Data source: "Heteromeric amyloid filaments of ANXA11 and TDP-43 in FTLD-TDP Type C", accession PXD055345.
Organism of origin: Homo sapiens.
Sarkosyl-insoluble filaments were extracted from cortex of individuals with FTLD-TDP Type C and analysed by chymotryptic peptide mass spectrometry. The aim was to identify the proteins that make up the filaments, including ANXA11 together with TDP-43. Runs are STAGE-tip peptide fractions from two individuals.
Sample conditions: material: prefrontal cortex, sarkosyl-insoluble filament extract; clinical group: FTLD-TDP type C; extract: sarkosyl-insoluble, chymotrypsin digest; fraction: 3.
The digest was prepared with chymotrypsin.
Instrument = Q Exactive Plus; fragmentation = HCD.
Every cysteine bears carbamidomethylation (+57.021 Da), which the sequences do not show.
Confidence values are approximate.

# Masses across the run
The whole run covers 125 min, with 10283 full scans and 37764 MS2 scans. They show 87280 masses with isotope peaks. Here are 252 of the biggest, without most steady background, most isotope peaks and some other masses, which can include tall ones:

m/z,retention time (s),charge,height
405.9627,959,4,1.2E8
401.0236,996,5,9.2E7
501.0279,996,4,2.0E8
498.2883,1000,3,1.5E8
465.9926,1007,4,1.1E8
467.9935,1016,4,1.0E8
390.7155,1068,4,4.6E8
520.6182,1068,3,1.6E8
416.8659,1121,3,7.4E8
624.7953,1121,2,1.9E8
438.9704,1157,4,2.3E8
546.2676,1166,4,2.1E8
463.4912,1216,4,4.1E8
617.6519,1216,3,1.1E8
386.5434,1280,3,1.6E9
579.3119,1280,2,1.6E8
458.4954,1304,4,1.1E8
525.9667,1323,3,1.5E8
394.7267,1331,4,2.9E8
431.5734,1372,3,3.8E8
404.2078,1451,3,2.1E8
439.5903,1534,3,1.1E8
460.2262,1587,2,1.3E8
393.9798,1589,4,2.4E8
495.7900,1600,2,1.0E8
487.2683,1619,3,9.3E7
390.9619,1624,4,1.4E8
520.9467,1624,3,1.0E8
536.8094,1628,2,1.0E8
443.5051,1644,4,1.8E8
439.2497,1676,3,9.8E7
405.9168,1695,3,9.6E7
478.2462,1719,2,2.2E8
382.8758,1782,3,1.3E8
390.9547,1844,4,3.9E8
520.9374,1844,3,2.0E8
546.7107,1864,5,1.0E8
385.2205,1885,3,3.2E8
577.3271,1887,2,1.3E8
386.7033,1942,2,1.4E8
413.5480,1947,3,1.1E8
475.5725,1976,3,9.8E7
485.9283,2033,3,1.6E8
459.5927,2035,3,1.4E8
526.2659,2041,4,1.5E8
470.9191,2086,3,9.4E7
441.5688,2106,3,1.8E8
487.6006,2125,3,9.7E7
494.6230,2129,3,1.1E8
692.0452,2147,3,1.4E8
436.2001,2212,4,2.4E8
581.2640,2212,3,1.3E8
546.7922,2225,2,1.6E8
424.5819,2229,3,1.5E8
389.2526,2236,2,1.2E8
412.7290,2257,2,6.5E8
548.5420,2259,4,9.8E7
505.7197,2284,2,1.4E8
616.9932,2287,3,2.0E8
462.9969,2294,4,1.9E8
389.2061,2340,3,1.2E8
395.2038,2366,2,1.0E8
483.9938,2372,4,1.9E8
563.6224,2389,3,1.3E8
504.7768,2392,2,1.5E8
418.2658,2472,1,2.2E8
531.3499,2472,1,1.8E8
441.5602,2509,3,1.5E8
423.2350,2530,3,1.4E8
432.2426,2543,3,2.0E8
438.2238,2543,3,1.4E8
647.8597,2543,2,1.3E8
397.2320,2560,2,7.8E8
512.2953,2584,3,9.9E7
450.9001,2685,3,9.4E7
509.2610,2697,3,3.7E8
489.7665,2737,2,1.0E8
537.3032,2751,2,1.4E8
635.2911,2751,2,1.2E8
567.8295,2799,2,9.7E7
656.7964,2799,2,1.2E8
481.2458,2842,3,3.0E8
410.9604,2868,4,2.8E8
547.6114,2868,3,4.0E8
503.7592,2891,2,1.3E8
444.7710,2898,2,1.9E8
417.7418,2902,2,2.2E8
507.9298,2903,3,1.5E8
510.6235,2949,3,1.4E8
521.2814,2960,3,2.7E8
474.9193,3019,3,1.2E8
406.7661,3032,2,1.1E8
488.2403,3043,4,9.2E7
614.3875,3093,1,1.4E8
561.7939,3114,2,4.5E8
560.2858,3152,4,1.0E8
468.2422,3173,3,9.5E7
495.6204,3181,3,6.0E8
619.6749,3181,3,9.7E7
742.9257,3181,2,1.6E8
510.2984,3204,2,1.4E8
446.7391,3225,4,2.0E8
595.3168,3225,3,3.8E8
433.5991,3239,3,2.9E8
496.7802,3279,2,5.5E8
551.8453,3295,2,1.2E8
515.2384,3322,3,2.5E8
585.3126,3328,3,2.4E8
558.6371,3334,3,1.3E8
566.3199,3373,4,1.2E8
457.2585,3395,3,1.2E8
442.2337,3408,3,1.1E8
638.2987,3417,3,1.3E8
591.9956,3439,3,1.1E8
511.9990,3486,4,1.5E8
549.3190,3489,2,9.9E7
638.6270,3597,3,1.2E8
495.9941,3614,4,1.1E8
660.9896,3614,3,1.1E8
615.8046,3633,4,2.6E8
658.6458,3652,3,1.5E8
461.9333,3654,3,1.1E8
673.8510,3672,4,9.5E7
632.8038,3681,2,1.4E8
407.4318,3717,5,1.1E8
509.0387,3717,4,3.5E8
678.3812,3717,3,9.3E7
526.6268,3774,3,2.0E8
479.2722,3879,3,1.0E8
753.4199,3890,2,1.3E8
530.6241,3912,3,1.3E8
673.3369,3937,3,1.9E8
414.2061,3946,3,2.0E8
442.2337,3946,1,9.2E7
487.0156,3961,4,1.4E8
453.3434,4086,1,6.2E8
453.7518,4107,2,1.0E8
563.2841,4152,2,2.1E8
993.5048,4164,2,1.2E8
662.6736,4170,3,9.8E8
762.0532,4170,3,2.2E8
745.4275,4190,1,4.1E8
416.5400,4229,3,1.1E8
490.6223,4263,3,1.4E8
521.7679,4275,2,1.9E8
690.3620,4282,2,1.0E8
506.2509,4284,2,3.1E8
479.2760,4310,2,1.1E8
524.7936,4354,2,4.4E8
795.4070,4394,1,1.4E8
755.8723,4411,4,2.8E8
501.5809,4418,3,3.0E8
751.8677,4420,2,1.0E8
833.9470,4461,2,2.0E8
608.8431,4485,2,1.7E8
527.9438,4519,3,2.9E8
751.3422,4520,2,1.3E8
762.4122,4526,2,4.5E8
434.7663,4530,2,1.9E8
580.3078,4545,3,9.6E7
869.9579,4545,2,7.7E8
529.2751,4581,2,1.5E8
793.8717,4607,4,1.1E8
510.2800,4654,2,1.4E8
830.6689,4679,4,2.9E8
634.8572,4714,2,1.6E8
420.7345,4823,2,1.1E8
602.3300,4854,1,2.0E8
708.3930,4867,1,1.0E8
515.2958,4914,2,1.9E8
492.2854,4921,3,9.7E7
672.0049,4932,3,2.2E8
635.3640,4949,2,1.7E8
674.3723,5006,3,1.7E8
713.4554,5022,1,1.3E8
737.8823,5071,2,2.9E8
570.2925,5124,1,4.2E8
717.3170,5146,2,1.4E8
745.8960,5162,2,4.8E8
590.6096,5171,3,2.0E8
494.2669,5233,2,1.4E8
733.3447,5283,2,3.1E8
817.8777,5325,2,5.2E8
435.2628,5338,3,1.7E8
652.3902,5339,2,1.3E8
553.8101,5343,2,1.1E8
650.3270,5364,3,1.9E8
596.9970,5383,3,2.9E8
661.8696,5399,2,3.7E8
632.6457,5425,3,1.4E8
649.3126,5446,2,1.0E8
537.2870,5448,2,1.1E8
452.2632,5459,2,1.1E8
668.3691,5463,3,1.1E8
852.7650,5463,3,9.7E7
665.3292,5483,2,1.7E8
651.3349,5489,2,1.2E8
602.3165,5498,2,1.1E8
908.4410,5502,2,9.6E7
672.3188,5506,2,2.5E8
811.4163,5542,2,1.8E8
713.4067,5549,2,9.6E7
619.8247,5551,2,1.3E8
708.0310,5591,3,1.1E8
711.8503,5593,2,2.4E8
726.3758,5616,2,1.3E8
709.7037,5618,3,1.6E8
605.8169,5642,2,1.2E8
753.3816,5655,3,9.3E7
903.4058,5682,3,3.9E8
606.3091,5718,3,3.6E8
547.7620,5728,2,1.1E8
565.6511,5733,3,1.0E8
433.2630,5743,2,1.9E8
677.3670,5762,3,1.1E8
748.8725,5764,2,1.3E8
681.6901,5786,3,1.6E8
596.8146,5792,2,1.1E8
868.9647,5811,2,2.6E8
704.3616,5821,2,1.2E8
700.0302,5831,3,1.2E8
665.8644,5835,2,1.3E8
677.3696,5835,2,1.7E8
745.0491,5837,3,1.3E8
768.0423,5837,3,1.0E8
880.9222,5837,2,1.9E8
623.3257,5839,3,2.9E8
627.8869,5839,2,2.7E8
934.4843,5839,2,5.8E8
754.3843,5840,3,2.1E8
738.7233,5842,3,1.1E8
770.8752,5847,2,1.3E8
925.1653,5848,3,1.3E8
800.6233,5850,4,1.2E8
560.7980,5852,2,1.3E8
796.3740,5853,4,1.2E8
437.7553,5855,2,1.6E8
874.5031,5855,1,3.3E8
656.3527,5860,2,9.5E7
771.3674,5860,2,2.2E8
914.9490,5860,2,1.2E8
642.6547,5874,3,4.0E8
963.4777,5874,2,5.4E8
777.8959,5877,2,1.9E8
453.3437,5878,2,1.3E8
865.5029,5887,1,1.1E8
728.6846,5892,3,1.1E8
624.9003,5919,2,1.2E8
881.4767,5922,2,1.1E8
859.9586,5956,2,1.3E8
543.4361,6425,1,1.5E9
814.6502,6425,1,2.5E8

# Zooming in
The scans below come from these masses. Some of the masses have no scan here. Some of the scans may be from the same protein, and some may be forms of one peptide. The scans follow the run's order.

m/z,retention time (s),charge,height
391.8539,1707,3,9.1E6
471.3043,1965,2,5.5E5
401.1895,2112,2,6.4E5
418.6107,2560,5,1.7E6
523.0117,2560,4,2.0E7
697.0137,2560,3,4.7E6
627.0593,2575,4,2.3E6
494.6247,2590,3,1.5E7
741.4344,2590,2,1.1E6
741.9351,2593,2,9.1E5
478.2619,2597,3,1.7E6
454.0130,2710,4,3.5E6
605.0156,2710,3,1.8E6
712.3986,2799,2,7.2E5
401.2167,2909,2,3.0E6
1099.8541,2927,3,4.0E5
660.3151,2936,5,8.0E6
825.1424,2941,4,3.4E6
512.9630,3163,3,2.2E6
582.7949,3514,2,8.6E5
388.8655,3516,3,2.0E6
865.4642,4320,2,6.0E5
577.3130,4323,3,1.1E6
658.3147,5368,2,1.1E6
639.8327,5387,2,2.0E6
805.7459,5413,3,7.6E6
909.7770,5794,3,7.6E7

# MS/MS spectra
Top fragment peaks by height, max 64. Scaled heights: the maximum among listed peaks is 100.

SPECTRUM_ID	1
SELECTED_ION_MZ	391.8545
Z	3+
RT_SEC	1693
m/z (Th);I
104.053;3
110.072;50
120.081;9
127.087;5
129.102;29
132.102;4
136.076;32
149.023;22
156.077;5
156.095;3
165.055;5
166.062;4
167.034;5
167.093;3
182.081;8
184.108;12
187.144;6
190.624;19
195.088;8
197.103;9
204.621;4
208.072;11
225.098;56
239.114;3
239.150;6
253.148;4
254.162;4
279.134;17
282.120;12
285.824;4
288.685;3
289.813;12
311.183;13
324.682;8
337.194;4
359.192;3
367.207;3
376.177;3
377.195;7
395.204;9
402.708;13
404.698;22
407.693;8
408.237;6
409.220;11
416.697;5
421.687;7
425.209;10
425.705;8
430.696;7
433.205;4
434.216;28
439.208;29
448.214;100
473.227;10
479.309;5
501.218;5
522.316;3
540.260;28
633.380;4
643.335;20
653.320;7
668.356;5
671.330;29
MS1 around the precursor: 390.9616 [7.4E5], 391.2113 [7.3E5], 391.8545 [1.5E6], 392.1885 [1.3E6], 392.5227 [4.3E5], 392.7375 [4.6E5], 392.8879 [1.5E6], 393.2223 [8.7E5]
Matched peaks: 182.081 [y1+], 279.134 [y2+], 225.098 [b2+], 282.120 [b3+], 395.204 [b4+], 324.682 [b6++], 404.698 [b7++], 448.214 [b8++], 377.195 [b4-H2O+], 439.208 [b8-H2O++], 197.103 [a2+], 367.207 [a4+], 167.093 [int(HG-CO)], 195.088 [int(HG)], 254.162 [int(PR)], 110.072 [immonium H], 136.076 [immonium Y]
Possible peptides: {"SHGLPRCSPY": "99%"}
From: Double-stranded RNA-specific adenosine deaminase (ADAR, P55265)

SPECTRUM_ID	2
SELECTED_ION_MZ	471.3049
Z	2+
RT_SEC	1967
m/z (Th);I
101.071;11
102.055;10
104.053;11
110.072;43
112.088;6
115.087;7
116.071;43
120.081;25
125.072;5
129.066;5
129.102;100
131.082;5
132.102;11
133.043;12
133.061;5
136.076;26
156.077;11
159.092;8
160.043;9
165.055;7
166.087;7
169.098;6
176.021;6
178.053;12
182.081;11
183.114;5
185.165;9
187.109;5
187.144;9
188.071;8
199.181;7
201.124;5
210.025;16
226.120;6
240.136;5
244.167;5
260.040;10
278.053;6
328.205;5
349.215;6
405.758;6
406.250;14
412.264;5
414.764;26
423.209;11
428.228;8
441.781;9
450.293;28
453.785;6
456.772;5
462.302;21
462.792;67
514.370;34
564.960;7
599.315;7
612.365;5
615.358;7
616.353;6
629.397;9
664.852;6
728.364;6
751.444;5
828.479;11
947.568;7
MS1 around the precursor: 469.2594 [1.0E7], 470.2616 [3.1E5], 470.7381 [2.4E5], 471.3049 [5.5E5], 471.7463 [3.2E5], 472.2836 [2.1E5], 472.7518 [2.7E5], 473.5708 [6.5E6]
Matched peaks: 132.102 [y1+], 514.370 [y4+], 629.397 [y5+], 349.215 [b5++], 405.758 [b6++], 612.365 [y5-NH3+], 462.302 [precursor-H2O++], 462.792 [precursor-NH3++], 112.088 [immonium R-NH3]
Possible peptides: {"RRDIRIL": "60%", "RRDLLRL": "10%", "something else": "30%"}

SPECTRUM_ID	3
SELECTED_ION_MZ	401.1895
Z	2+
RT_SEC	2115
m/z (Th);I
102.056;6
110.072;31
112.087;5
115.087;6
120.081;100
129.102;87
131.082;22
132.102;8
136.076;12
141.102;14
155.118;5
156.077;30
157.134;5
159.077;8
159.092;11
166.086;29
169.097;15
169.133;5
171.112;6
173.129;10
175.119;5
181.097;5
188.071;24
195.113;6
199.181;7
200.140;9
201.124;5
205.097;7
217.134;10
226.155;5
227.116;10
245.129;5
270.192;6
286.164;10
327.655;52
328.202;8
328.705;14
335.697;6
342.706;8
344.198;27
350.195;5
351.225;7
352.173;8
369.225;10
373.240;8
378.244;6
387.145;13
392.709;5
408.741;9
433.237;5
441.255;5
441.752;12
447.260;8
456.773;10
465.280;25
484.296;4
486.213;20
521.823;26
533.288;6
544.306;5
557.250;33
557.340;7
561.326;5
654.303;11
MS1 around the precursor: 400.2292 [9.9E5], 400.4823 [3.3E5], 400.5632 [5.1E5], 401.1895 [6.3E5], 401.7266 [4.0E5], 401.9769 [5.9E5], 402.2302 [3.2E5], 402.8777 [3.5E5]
Matched peaks: 156.077 [y1+], 227.116 [y2+], 387.145 [y3+], 486.213 [y4+], 557.250 [y5+], 654.303 [y6+], 327.655 [y6++], 245.129 [b2+], 217.134 [a2+], 110.072 [immonium H], 120.081 [immonium F]
Possible peptides: {"FPAVCAH": "99%"}
From: Double-stranded RNA-specific adenosine deaminase (ADAR, P55265)

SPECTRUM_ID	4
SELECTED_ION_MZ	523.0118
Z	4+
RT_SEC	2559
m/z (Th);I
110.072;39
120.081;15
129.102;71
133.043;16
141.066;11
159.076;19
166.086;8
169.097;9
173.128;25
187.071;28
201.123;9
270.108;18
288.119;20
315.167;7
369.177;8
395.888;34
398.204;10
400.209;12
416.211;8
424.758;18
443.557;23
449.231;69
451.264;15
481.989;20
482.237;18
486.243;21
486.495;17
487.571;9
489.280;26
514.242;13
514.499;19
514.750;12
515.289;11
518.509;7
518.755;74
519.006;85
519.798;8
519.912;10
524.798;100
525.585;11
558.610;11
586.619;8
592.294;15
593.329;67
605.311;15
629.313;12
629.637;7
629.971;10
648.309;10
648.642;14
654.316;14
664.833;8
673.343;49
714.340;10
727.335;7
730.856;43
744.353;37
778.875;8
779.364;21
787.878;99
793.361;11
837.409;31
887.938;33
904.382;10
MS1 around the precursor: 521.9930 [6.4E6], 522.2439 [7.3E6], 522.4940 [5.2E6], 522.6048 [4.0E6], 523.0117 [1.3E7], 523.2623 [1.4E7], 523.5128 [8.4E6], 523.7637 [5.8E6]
Matched peaks: 166.086 [y1+], 424.758 [y7++], 489.280 [y8++], 524.798 [y9++], 593.329 [y10++], 395.888 [y10+++], 673.343 [y11++], 449.231 [y11+++], 730.856 [y12++], 487.571 [y12+++], 787.878 [y13++], 525.585 [y13+++], 837.409 [y14++], 558.610 [y14+++], 887.938 [y15++], 592.294 [y15+++], 654.316 [y17+++], 315.167 [b3+], 416.211 [b4+], 744.353 [b7+], 904.382 [b8+], 605.311 [y5-NH3+], 664.833 [y11-NH3++], 778.875 [y13-H2O++], 779.364 [y13-NH3++], 169.097 [b2-NH3+], 398.204 [b4-H2O+], 518.509 [precursor-H2O++++], 518.755 [precursor-NH3++++], 159.076 [int(GE-CO)], 173.128 [int(TV-CO)], 187.071 [int(GE)], 201.123 [int(TV)], 270.108 [int(GET-H2O)], 288.119 [int(GET)], 110.072 [immonium H], 120.081 [immonium F], 133.043 [immonium C(cam)], 519.006 [precursor-NH3++++ isotope]
Possible peptides: {"KGETVNDCHAEIISRRGF": "99%"}
From: Double-stranded RNA-specific adenosine deaminase (ADAR, P55265)

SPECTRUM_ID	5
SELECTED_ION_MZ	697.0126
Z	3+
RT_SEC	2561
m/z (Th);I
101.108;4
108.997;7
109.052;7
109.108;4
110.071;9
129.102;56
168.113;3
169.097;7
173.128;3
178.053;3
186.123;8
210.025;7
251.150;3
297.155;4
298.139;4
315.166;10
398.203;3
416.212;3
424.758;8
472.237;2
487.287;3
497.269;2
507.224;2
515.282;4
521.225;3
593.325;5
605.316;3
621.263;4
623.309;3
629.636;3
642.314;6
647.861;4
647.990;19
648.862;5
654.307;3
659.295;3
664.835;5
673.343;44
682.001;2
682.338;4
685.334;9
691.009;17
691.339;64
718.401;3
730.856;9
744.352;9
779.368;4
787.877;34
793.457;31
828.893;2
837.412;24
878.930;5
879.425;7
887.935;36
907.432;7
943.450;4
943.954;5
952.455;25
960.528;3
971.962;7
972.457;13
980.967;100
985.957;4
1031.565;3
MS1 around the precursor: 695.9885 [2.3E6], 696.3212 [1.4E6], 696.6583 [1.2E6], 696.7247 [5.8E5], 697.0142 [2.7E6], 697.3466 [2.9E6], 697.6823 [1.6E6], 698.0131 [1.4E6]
Same neutral mass as scan 4, in a different charge state and at about the same time. Shared peaks include scan 4's b7+, y7++, y10++, y11++, y12++, y13++, y14++ and y15++.
Matched peaks: 424.758 [y7++], 593.325 [y10++], 673.343 [y11++], 730.856 [y12++], 787.877 [y13++], 837.412 [y14++], 887.935 [y15++], 952.455 [y16++], 980.967 [y17++], 186.123 [b2+], 315.166 [b3+], 416.212 [b4+], 515.282 [b5+], 744.352 [b7+], 521.225 [b9++], 621.263 [b11++], 605.316 [y5-NH3+], 718.401 [y6-NH3+], 960.528 [y8-NH3+], 1031.565 [y9-NH3+], 664.835 [y11-NH3++], 779.368 [y13-NH3++], 828.893 [y14-NH3++], 878.930 [y15-H2O++], 879.425 [y15-NH3++], 943.450 [y16-H2O++], 971.962 [y17-H2O++], 972.457 [y17-NH3++], 168.113 [b2-H2O+], 169.097 [b2-NH3+], 297.155 [b3-H2O+], 298.139 [b3-NH3+], 398.203 [b4-H2O+], 497.269 [b5-H2O+], 101.108 [a1+], 487.287 [a5+], 691.009 [precursor-H2O+++], 691.339 [precursor-NH3+++], 110.071 [immonium H], 943.954 [y16-H2O++ isotope]
Possible peptides: {"KGETVNDCHAEIISRRGF": "99%"}
From: Double-stranded RNA-specific adenosine deaminase (ADAR, P55265)

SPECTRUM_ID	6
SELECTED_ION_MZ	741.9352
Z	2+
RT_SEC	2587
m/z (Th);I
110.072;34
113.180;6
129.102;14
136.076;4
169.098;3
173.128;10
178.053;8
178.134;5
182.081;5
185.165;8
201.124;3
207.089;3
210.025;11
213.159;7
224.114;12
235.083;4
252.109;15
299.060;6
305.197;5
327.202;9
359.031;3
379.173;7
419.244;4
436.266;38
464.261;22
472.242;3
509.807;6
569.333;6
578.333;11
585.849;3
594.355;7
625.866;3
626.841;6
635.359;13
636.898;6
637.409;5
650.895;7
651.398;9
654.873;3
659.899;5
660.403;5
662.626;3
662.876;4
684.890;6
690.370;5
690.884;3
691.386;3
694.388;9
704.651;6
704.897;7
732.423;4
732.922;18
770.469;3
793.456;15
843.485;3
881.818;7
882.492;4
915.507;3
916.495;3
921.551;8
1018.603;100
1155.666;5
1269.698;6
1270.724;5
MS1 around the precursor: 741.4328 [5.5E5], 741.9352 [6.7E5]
Matched peaks: 182.081 [y1+], 694.388 [y6+], 793.456 [y7+], 921.551 [y8+], 1018.603 [y9+], 509.807 [y9++], 1155.666 [y10+], 578.333 [y10++], 1269.698 [y11+], 635.359 [y11++], 684.890 [y12++], 213.159 [b2+], 327.202 [b3+], 464.261 [b4+], 594.355 [b11++], 650.895 [b12++], 569.333 [y10-H2O++], 626.841 [y11-NH3++], 770.469 [b7-H2O+], 185.165 [a2+], 436.266 [a4+], 732.423 [precursor-H2O++], 732.922 [precursor-NH3++], 173.128 [int(SI-CO)], 201.124 [int(SI)], 224.114 [int(NH-CO)], 252.109 [int(NH)], 637.409 [int(PKVGRV)], 110.072 [immonium H], 136.076 [immonium Y], 651.398 [b12++ isotope]
Possible peptides: {"IVNHPKVGRVSIY isolated at M+1": "99%"}
From: Double-stranded RNA-specific adenosine deaminase (ADAR, P55265)

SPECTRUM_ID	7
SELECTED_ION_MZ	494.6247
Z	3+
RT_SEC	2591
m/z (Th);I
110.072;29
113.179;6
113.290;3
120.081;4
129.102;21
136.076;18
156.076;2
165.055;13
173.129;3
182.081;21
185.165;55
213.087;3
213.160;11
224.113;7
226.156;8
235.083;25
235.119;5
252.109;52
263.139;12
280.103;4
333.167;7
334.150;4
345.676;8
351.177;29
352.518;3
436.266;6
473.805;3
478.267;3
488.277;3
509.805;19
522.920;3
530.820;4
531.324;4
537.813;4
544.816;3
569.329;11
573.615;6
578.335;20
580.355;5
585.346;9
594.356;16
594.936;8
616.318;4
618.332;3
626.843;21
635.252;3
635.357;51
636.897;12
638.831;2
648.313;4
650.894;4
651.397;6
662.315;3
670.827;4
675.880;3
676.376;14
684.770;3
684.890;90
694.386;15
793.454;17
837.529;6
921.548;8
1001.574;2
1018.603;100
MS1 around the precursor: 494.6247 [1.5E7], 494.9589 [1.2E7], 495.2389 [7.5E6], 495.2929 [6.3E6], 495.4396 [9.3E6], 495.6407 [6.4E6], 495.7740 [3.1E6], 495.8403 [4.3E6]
Matched peaks: 182.081 [y1+], 694.386 [y6+], 793.454 [y7+], 921.548 [y8+], 1018.603 [y9+], 509.805 [y9++], 578.335 [y10++], 635.357 [y11++], 684.890 [y12++], 213.160 [b2+], 594.356 [b11++], 650.894 [b12++], 676.376 [y6-H2O+], 1001.574 [y9-NH3+], 569.329 [y10-H2O++], 626.843 [y11-NH3++], 675.880 [y12-H2O++], 585.346 [b11-H2O++], 185.165 [a2+], 224.113 [int(NH-CO)], 226.156 [int(PK)], 235.119 [int(HP)], 252.109 [int(NH)], 351.177 [int(VNH)], 110.072 [immonium H], 136.076 [immonium Y], 651.397 [b12++ isotope]
Possible peptides: {"IVNHPKVGRVSIY": "99%"}
From: Double-stranded RNA-specific adenosine deaminase (ADAR, P55265)

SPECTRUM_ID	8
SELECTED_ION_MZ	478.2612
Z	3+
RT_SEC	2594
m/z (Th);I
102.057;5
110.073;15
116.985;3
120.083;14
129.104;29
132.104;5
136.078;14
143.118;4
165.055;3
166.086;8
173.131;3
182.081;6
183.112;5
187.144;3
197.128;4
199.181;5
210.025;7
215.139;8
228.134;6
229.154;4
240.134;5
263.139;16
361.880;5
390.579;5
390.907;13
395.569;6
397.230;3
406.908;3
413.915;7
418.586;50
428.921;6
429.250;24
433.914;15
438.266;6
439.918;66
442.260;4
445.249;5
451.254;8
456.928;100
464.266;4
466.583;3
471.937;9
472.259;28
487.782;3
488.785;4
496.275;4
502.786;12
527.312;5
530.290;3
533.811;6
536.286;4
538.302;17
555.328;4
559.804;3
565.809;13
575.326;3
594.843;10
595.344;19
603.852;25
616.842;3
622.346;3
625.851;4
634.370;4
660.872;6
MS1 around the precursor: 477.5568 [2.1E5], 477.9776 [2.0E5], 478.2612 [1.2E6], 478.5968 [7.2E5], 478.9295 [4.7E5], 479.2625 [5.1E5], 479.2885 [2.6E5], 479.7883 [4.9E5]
Matched peaks: 536.286 [y4+], 496.275 [y8++], 439.918 [y11+++], 555.328 [b5+], 634.370 [b11++], 565.809 [y9-NH3++], 622.346 [y10-NH3++], 538.302 [b5-NH3+], 575.326 [b10-NH3++], 625.851 [b11-NH3++], 456.928 [precursor-CH4SO+++], 472.259 [precursor-H2O+++]
Possible peptides: {"DGIRLGERLRTM(ox)": "30%", "something else": "70%"}
From: Double-stranded RNA-specific adenosine deaminase (ADAR, P55265), if the peptide is right

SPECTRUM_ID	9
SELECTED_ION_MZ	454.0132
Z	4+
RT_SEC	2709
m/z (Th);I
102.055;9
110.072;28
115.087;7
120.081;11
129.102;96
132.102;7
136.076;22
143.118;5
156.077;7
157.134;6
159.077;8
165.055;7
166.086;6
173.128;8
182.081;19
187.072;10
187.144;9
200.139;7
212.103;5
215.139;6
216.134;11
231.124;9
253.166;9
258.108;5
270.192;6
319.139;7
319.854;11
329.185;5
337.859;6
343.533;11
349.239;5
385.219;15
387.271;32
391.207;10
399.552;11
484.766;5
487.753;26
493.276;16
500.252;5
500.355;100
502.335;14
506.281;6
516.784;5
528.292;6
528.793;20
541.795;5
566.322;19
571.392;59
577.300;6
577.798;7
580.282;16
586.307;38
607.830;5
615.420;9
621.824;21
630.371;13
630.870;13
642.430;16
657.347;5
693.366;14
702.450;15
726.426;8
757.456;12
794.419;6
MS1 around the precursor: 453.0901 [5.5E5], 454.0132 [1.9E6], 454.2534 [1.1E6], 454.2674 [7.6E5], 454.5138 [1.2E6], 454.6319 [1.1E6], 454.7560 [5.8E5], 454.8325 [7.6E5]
Matched peaks: 132.102 [y1+], 387.271 [y3+], 500.355 [y4+], 571.392 [y5+], 642.430 [y6+], 757.456 [y7+], 216.134 [b2+], 493.276 [b9++], 329.185 [b9+++], 528.793 [b10++], 586.307 [b11++], 391.207 [b11+++], 621.824 [b12++], 657.347 [b13++], 528.292 [b15+++], 506.281 [y10-NH3++], 484.766 [b9-NH3++], 577.300 [b11-H2O++], 577.798 [b11-NH3++], 159.077 [int(AD-CO)], 187.072 [int(AD)], 258.108 [int(QE)], 270.192 [int(LR)], 102.055 [immonium E]
Possible peptides: {"SKKQGKQEAADAALRVL": "98%"}
From: Double-stranded RNA-specific adenosine deaminase (ADAR, P55265)

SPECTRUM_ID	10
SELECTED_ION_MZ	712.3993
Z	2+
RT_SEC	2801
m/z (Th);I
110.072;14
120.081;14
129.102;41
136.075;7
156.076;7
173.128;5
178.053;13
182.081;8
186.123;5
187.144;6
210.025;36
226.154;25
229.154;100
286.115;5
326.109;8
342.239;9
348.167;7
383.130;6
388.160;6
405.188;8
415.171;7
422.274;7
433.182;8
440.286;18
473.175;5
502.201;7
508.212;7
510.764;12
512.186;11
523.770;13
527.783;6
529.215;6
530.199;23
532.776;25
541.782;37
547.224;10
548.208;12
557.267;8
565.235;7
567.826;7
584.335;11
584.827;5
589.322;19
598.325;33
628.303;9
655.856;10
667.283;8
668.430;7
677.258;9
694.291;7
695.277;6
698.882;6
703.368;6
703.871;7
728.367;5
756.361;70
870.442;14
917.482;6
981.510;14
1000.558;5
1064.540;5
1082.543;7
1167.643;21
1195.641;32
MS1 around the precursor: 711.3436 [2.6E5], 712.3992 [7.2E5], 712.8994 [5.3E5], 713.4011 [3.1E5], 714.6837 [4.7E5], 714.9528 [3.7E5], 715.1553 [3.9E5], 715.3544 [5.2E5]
Matched peaks: 229.154 [y2+], 342.239 [y3+], 668.430 [y6+], 557.267 [b5+], 628.303 [b6+], 756.361 [b7+], 981.510 [b9+], 541.782 [b10++], 1195.641 [b11+], 598.325 [b11++], 1064.540 [b10-H2O+], 532.776 [b10-H2O++], 589.322 [b11-H2O++], 728.367 [a7+], 1167.643 [a11+], 226.154 [int(PK)], 440.286 [int(PKTL)]
Possible peptides: {"SRSPEAQPKTLPL": "99%"}
From: Double-stranded RNA-specific adenosine deaminase (ADAR, P55265)

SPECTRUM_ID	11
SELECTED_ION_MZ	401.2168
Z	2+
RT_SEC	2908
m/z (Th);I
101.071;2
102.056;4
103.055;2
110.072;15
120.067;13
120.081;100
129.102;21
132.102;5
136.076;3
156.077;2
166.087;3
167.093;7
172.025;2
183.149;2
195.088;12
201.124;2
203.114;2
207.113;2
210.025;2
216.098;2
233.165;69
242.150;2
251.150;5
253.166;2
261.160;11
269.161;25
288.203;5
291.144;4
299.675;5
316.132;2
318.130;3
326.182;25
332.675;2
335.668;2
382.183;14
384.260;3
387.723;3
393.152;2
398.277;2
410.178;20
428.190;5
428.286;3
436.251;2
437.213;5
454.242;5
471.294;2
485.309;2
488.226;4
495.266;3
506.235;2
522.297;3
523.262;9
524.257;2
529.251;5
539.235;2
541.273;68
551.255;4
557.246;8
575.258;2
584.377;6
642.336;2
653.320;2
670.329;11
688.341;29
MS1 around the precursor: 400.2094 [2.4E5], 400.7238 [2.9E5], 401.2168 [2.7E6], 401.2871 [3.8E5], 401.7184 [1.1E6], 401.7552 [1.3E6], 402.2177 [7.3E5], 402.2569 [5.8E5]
Matched peaks: 132.102 [y1+], 269.161 [y2+], 326.182 [y3+], 454.242 [y4+], 541.273 [y5+], 688.341 [y6+], 261.160 [b2+], 670.329 [b6+], 335.668 [b6++], 251.150 [y2-H2O+], 437.213 [y4-NH3+], 523.262 [y5-H2O+], 233.165 [a2+], 642.336 [a6+], 167.093 [int(GH-CO)], 195.088 [int(GH)], 216.098 [int(SQ)], 410.178 [int(SQGH)], 101.071 [immonium Q], 110.072 [immonium H], 120.081 [immonium F]
Possible peptides: {"LFSQGHL": "99%"}
From: Double-stranded RNA-specific adenosine deaminase (ADAR, P55265)

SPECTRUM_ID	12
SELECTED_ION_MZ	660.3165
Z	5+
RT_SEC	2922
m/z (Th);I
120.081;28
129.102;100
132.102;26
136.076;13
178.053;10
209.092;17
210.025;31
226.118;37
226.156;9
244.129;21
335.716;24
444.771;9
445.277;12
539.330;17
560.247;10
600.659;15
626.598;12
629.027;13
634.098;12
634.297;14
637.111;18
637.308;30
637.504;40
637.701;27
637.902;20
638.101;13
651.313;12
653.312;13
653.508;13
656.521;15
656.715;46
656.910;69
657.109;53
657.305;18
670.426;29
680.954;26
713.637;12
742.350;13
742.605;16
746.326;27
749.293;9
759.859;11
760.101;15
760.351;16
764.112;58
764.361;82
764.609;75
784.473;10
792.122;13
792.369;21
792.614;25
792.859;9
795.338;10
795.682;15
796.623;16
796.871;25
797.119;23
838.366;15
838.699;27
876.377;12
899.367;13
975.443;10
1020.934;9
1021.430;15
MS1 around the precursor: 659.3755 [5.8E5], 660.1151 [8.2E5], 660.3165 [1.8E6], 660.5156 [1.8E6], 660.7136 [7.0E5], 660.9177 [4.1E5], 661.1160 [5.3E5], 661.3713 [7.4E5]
Matched peaks: 132.102 [y1+], 445.277 [y4+], 670.426 [y6+], 335.716 [y6++], 784.473 [y7+], 600.659 [y15+++], 637.111 [y27^5], 244.129 [b2+], 749.293 [b13++], 626.598 [b16+++], 1020.934 [b17++], 680.954 [b17+++], 746.326 [b19+++], 795.338 [b20+++], 838.366 [b21+++], 876.377 [b22+++], 226.118 [b2-H2O+], 656.521 [precursor-H2O^5], 656.715 [precursor-NH3^5], 539.330 [int(PKQGK)], 120.081 [immonium F], 136.076 [immonium Y], 637.308 [y27^5 isotope], 637.504 [y27^5 2nd isotope], 637.701 [y27^5 3rd isotope], 656.910 [precursor-NH3^5 isotope], 657.109 [precursor-NH3^5 2nd isotope], 657.305 [precursor-NH3^5 3rd isotope], 838.699 [b21+++ isotope], 1021.430 [b17++ isotope]
Possible peptides: {"DKSCSDRAMESTESRHYPVFENPKQGKL isolated at M+1": "90%"}
From: Double-stranded RNA-specific adenosine deaminase (ADAR, P55265)

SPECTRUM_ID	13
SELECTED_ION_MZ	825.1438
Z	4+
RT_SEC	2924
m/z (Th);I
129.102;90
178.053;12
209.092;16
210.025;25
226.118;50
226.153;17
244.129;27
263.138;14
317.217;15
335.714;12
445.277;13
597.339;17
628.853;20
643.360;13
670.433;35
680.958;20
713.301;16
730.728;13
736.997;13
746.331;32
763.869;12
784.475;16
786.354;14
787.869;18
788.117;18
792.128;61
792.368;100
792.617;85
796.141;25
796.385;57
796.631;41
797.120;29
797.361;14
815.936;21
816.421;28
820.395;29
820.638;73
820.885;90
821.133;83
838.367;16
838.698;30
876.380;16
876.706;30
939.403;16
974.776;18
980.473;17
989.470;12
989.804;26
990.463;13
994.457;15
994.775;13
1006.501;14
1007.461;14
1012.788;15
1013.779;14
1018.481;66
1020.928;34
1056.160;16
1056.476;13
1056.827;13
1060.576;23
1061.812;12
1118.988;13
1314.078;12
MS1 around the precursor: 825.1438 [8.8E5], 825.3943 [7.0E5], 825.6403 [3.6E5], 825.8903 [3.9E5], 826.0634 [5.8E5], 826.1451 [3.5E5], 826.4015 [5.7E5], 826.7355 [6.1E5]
Matched peaks: 317.217 [y3+], 445.277 [y4+], 670.433 [y6+], 335.714 [y6++], 784.475 [y7+], 1060.576 [y9+], 628.853 [y11++], 989.470 [y25+++], 1018.481 [y26+++], 244.129 [b2+], 939.403 [b16++], 1020.928 [b17++], 680.958 [b17+++], 713.301 [b18+++], 1118.988 [b19++], 746.331 [b19+++], 838.367 [b21+++], 1314.078 [b22++], 876.380 [b22+++], 226.118 [b2-H2O+], 820.395 [precursor-H2O++++], 820.638 [precursor-NH3++++], 820.885 [precursor-NH3++++ isotope], 821.133 [precursor-NH3++++ 2nd isotope], 838.698 [b21+++ isotope], 989.804 [y25+++ isotope]
Possible peptides: {"DKSCSDRAMESTESRHYPVFENPKQGKL isolated at M+1": "90%"}
From: Double-stranded RNA-specific adenosine deaminase (ADAR, P55265)

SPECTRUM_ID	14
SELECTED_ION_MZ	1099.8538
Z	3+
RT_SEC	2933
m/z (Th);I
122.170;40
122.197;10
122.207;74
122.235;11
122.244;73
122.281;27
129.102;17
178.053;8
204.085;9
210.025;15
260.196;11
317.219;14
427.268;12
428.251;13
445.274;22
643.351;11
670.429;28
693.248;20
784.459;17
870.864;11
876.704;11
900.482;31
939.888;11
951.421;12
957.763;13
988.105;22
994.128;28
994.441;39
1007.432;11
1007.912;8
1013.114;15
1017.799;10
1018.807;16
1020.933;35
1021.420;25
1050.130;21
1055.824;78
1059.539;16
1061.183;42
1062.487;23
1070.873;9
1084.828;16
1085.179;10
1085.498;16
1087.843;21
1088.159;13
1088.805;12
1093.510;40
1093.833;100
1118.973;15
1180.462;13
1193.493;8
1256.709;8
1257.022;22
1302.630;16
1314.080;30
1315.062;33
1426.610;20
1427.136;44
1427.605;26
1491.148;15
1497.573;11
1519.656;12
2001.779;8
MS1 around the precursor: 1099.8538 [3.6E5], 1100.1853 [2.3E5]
Matched peaks: 260.196 [y2+], 317.219 [y3+], 445.274 [y4+], 670.429 [y6+], 784.459 [y7+], 1256.709 [y11+], 900.482 [y15++], 1302.630 [y22++], 693.248 [b6+], 1180.462 [b10+], 1497.573 [b13+], 870.864 [b15++], 1020.933 [b17++], 1118.973 [b19++], 1257.022 [b21++], 1314.080 [b22++], 428.251 [y4-NH3+], 1093.510 [precursor-H2O+++], 1093.833 [precursor-NH3+++]
Possible peptides: {"DKSCSDRAMESTESRHYPVFENPKQGKL isolated at M+1": "90%"}
From: Double-stranded RNA-specific adenosine deaminase (ADAR, P55265)

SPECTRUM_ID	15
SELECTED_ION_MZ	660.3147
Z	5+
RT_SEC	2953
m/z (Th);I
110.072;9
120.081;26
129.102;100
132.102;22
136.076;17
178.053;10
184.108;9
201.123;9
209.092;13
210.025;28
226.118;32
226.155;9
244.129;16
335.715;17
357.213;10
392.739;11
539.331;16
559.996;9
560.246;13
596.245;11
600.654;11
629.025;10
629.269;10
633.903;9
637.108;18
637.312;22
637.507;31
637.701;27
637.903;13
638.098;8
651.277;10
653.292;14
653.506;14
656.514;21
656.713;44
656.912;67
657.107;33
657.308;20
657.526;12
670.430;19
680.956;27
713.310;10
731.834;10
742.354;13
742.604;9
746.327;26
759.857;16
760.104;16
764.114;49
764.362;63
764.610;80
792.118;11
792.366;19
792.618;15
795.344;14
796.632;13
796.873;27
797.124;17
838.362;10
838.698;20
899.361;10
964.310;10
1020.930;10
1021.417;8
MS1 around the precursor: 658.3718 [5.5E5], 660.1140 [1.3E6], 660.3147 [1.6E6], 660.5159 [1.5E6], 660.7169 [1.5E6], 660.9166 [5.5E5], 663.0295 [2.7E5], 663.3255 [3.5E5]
Matched peaks: 132.102 [y1+], 670.430 [y6+], 335.715 [y6++], 392.739 [y7++], 600.654 [y15+++], 637.108 [y27^5], 244.129 [b2+], 1020.930 [b17++], 680.956 [b17+++], 713.310 [b18+++], 746.327 [b19+++], 795.344 [b20+++], 838.362 [b21+++], 226.118 [b2-H2O+], 656.514 [precursor-H2O^5], 656.713 [precursor-NH3^5], 539.331 [int(PKQGK)], 110.072 [immonium H], 120.081 [immonium F], 136.076 [immonium Y], 637.312 [y27^5 isotope], 637.507 [y27^5 2nd isotope], 656.912 [precursor-NH3^5 isotope], 657.107 [precursor-NH3^5 2nd isotope], 657.308 [precursor-NH3^5 3rd isotope], 838.698 [b21+++ isotope]
Possible peptides: {"DKSCSDRAMESTESRHYPVFENPKQGKL isolated at M+1": "90%"}
From: Double-stranded RNA-specific adenosine deaminase (ADAR, P55265)

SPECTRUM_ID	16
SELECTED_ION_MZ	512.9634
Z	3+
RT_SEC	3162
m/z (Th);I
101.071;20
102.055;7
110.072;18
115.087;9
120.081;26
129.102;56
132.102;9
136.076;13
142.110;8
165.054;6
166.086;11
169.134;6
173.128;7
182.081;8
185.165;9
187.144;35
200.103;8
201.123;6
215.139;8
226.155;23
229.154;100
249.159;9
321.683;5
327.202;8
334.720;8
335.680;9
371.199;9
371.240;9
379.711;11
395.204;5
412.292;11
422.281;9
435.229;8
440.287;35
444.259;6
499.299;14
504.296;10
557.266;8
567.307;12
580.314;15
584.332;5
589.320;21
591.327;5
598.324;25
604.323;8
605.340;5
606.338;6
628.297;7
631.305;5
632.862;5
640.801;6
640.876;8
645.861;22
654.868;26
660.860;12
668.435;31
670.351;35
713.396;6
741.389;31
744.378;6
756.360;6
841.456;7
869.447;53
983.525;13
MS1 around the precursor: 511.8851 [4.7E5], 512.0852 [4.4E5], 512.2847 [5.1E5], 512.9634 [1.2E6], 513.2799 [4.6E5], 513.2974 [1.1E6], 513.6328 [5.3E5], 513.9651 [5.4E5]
Relative to scan 10, this peptide measures about 113.08 Da heavier. The peaks in common include scan 10's y2+ and y6+. Moved by the same mass, divided by the ion's charge: that scan's b5+ to 670.351 (b6+ here), b6+ to 741.389 (b7+ here), b7+ to 869.447 (b8+ here), b10++ to 598.324 (b11++ here), b11++ to 654.868 (b12++ here).
Matched peaks: 132.102 [y1+], 229.154 [y2+], 668.435 [y6+], 334.720 [y6++], 201.123 [b2+], 444.259 [b4+], 670.351 [b6+], 335.680 [b6++], 741.389 [b7+], 371.199 [b7++], 869.447 [b8+], 435.229 [b8++], 598.324 [b11++], 654.868 [b12++], 589.320 [b11-H2O++], 645.861 [b12-H2O++], 173.128 [a2+], 713.396 [a7+], 841.456 [a8+], 187.144 [int(TL-CO)], 200.103 [int(AQ)], 215.139 [int(TL)], 226.155 [int(PK)], 327.202 [int(PKT)], 440.287 [int(PKTL)], 101.071 [immonium Q], 102.055 [immonium E]
Possible peptides: {"LSRSPEAQPKTLPL": "99%"}
From: Double-stranded RNA-specific adenosine deaminase (ADAR, P55265)

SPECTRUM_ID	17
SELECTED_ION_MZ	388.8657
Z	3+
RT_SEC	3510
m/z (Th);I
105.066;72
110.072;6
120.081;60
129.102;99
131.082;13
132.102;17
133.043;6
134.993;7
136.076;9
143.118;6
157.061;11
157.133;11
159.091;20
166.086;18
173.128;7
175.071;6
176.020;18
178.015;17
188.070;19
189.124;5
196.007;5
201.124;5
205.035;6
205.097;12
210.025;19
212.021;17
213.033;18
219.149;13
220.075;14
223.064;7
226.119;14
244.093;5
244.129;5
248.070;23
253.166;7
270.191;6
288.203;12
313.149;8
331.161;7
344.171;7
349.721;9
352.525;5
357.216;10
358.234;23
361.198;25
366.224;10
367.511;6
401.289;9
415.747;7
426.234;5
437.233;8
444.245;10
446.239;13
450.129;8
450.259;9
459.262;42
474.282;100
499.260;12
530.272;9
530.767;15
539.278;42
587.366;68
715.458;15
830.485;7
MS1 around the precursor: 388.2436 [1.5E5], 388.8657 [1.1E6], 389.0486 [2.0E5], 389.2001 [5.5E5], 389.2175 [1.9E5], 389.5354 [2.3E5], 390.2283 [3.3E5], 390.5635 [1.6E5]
Matched peaks: 205.097 [y1+], 361.198 [y2+], 474.282 [y3+], 587.366 [y4+], 715.458 [y5+], 358.234 [y5++], 830.485 [y6+], 415.747 [y6++], 459.262 [y7++], 539.278 [y8++], 248.070 [b2+], 450.129 [b4+], 344.171 [y2-NH3+], 349.721 [y5-NH3++], 450.259 [y7-H2O++], 530.272 [y8-H2O++], 530.767 [y8-NH3++], 220.075 [a2+], 244.129 [int(DK)], 270.191 [int(LR)], 313.149 [int(SDK-H2O)], 331.161 [int(SDK)], 357.216 [int(DKI)], 444.245 [int(SDKI)], 133.043 [immonium C(cam)], 159.091 [immonium W]
Possible peptides: {"SCSDKILRW": "99%"}
From: Double-stranded RNA-specific adenosine deaminase (ADAR, P55265)

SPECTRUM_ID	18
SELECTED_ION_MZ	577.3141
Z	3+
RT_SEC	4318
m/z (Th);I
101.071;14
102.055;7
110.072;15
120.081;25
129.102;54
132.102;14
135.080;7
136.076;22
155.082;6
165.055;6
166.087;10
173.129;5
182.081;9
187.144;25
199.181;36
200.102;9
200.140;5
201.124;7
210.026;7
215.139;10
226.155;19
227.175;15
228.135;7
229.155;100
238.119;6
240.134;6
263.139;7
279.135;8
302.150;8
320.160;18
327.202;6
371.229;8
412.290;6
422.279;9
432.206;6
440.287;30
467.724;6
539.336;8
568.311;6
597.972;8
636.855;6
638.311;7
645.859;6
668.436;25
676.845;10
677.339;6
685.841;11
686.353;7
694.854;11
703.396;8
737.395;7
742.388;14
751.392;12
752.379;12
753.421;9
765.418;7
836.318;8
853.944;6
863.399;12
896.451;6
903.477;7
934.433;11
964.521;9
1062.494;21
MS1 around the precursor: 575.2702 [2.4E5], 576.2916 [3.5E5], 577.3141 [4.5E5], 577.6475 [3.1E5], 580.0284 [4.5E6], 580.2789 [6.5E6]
Compared with scan 16, this peptide measures about 193.05 Da heavier. The peaks in common include scan 16's y1+, y2+ and y6+. Moved by the same mass, divided by the ion's charge: that scan's b6+ to 863.399 (b7+ here), b6++ to 432.206 (b7++ here), b7+ to 934.433 (b8+ here), b7++ to 467.724 (b8++ here), b8+ to 1062.494 (b9+ here).
Matched peaks: 132.102 [y1+], 229.155 [y2+], 668.436 [y6+], 752.379 [y13++], 227.175 [b2+], 863.399 [b7+], 432.206 [b7++], 934.433 [b8+], 467.724 [b8++], 1062.494 [b9+], 694.854 [b12++], 751.392 [b13++], 703.396 [y13-H3PO4++], 539.336 [b5-H3PO4+], 765.418 [b7-H3PO4+], 964.521 [b9-H3PO4+], 645.859 [b12-H3PO4++], 685.841 [b12-H2O++], 742.388 [b13-H2O++], 199.181 [a2+], 173.129 [int(LS-CO)], 187.144 [int(TL-CO)], 200.102 [int(AQ)], 201.124 [int(LS)], 215.139 [int(TL)], 226.155 [int(PK)], 327.202 [int(PKT)], 440.287 [int(PKTL)], 101.071 [immonium Q], 102.055 [immonium E]
Possible peptides: {"LLSRS(ph)PEAQPKTLPL": "85%", "LLS(ph)RSPEAQPKTLPL": "10%"}
From: Double-stranded RNA-specific adenosine deaminase (ADAR, P55265)

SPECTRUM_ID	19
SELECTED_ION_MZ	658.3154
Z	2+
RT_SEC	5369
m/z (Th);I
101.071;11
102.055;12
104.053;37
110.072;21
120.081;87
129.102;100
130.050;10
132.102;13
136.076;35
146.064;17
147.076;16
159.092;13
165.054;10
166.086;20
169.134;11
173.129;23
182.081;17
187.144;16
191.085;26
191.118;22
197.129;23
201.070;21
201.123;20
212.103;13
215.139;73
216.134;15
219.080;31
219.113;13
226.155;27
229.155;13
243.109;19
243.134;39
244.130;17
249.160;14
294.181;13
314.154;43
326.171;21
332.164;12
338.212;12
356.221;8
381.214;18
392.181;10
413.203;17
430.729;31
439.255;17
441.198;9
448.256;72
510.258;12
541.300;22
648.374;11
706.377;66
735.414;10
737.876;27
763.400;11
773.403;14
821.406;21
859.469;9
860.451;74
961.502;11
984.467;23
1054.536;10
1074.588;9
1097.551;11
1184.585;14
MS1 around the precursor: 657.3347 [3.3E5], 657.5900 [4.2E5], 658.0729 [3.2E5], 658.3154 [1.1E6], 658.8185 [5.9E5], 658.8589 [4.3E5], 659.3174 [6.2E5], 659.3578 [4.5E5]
Matched peaks: 166.086 [y1+], 294.181 [y2+], 381.214 [y3+], 510.258 [y4+], 706.377 [y6+], 821.406 [y7+], 984.467 [y8+], 1097.551 [y9+], 1184.585 [y10+], 219.080 [b2+], 332.164 [b3+], 201.070 [b2-H2O+], 314.154 [b3-H2O+], 191.085 [a2+], 326.171 [int(PVE)], 392.181 [int(LYD)], 413.203 [int(PVES)], 441.198 [int(DPVE)], 541.300 [int(PVESK)], 102.055 [immonium E], 104.053 [immonium M], 120.081 [immonium F], 136.076 [immonium Y]
Possible peptides: {"MSLYDPVESKF": "99%"}
From: Dedicator of cytokinesis protein 1 (DOCK1, Q14185)

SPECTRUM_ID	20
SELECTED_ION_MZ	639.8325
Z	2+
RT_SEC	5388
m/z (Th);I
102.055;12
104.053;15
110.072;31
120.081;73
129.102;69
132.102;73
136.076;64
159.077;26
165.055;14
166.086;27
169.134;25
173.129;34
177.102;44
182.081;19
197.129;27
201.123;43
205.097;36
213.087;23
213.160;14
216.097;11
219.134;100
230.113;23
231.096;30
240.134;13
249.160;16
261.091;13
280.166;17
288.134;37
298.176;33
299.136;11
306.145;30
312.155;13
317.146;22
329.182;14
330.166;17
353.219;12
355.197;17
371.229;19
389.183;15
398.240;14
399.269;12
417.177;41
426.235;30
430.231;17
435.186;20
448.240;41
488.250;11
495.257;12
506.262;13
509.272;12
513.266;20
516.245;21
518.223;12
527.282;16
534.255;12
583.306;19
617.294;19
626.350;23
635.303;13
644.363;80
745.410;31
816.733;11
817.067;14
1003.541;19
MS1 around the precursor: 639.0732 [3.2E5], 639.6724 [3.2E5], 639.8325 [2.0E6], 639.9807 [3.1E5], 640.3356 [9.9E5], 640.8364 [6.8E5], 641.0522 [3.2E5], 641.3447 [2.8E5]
Matched peaks: 132.102 [y1+], 219.134 [y2+], 448.240 [y5+], 644.363 [y7+], 745.410 [y8+], 205.097 [b2+], 306.145 [b3+], 435.186 [b4+], 534.255 [b5+], 635.303 [b6+], 201.123 [y2-H2O+], 329.182 [y4-H2O+], 430.231 [y5-H2O+], 626.350 [y7-H2O+], 288.134 [b3-H2O+], 417.177 [b4-H2O+], 516.245 [b5-H2O+], 617.294 [b6-H2O+], 177.102 [a2+], 506.262 [a5+], 159.077 [int(TG)], 169.134 [int(PV-CO)], 197.129 [int(PV)], 213.087 [int(TE-H2O)], 216.097 [int(GAS)], 230.113 [int(TGA)], 231.096 [int(TE)], 280.166 [int(VTP-H2O)], 298.176 [int(VTP)], 312.155 [int(TEV-H2O)], 317.146 [int(TGAS)], 330.166 [int(TEV)], 355.197 [int(PVTG)], 426.235 [int(PVTGA)], 513.266 [int(PVTGAS)], 102.055 [immonium E], 120.081 [immonium F]
Possible peptides: {"GFTEVTPVTGASL": "99%"}
From: Double-stranded RNA-specific adenosine deaminase (ADAR, P55265)

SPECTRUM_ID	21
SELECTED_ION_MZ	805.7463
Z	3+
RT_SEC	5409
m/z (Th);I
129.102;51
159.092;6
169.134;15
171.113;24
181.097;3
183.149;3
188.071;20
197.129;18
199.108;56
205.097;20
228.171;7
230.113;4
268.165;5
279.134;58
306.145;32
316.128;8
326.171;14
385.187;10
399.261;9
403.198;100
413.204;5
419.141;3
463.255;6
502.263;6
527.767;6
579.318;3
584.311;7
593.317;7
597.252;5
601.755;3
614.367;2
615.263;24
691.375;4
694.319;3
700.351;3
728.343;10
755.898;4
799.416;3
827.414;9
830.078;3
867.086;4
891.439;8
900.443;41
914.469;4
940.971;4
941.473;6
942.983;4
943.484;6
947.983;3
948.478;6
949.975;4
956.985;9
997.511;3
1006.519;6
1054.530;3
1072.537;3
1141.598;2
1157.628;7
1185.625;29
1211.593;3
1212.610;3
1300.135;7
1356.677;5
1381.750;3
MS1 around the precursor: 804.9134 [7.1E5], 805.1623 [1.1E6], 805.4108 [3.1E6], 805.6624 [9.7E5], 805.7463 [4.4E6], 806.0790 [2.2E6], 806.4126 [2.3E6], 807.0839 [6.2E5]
Matched peaks: 205.097 [y1+], 306.145 [y2+], 403.198 [y3+], 502.263 [y4+], 614.367 [b5+], 914.469 [b8+], 1072.537 [b10+], 1185.625 [b11+], 593.317 [b11++], 1381.750 [b13+], 691.375 [b13++], 755.898 [b14++], 799.416 [b15++], 900.443 [b17++], 956.985 [b18++], 1006.519 [b19++], 385.187 [y3-H2O+], 1211.593 [y11-H2O+], 1054.530 [b10-H2O+], 527.767 [b10-H2O++], 584.311 [b11-H2O++], 891.439 [b17-H2O++], 947.983 [b18-H2O++], 948.478 [b18-NH3++], 997.511 [b19-H2O++], 1157.628 [a11+], 169.134 [int(PV-CO)], 171.113 [int(PT-CO)], 181.097 [int(PT-H2O)], 197.129 [int(PV)], 199.108 [int(PT)], 228.171 [int(KV)], 326.171 [int(PVE)], 413.204 [int(PVES)], 419.141 [int(ESSD)], 615.263 [int(PVESSD)], 159.092 [immonium W]
Possible peptides: {"RTKVENGEGTIPVESSDIVPTW isolated at M+1": "99%"}
From: Double-stranded RNA-specific adenosine deaminase (ADAR, P55265)

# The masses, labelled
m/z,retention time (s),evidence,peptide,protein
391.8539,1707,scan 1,SHGLPRCSPY,ADAR
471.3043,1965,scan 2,RRDIRIL (uncertain),-
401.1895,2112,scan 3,FPAVCAH,ADAR
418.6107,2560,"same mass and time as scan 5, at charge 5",KGETVNDCHAEIISRRGF,ADAR
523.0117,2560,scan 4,KGETVNDCHAEIISRRGF,ADAR
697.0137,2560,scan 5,KGETVNDCHAEIISRRGF,ADAR
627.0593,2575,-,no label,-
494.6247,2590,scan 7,IVNHPKVGRVSIY,ADAR
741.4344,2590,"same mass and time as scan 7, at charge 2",IVNHPKVGRVSIY,ADAR
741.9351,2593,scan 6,IVNHPKVGRVSIY isolated at M+1,ADAR
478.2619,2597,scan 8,DGIRLGERLRTM(ox) (only a guess),"ADAR, if the peptide is right"
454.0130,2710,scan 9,SKKQGKQEAADAALRVL,ADAR
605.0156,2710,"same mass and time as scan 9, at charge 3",SKKQGKQEAADAALRVL,ADAR
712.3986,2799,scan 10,SRSPEAQPKTLPL,ADAR
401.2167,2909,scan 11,LFSQGHL,ADAR
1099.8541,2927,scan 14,DKSCSDRAMESTESRHYPVFENPKQGKL isolated at M+1,ADAR
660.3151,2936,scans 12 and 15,DKSCSDRAMESTESRHYPVFENPKQGKL isolated at M+1,ADAR
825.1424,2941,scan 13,DKSCSDRAMESTESRHYPVFENPKQGKL isolated at M+1,ADAR
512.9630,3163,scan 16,LSRSPEAQPKTLPL,ADAR
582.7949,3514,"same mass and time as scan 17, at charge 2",SCSDKILRW,ADAR
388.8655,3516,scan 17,SCSDKILRW,ADAR
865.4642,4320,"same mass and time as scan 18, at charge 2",LLSRS(ph)PEAQPKTLPL (site uncertain),ADAR
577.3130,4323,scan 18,LLSRS(ph)PEAQPKTLPL (site uncertain),ADAR
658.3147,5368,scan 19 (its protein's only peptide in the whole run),MSLYDPVESKF,DOCK1 (rests on one peptide)
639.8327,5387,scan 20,GFTEVTPVTGASL,ADAR
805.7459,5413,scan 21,RTKVENGEGTIPVESSDIVPTW isolated at M+1,ADAR
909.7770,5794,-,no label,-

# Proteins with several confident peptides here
- Scans 1, 3, 4, 5, 6, 7, 9, 10, 11, 12, 13, 14, 15, 16, 17, 18, 20 and 21: 13 peptides of Double-stranded RNA-specific adenosine deaminase (ADAR, P55265). These scans cover residues 484-493, 769-792, 803-815, 821-835, 902-919, 973-1022, 1035-1043, 1070-1076 and 1100-1112 of its 1226 residues. Scan 8 may belong here too.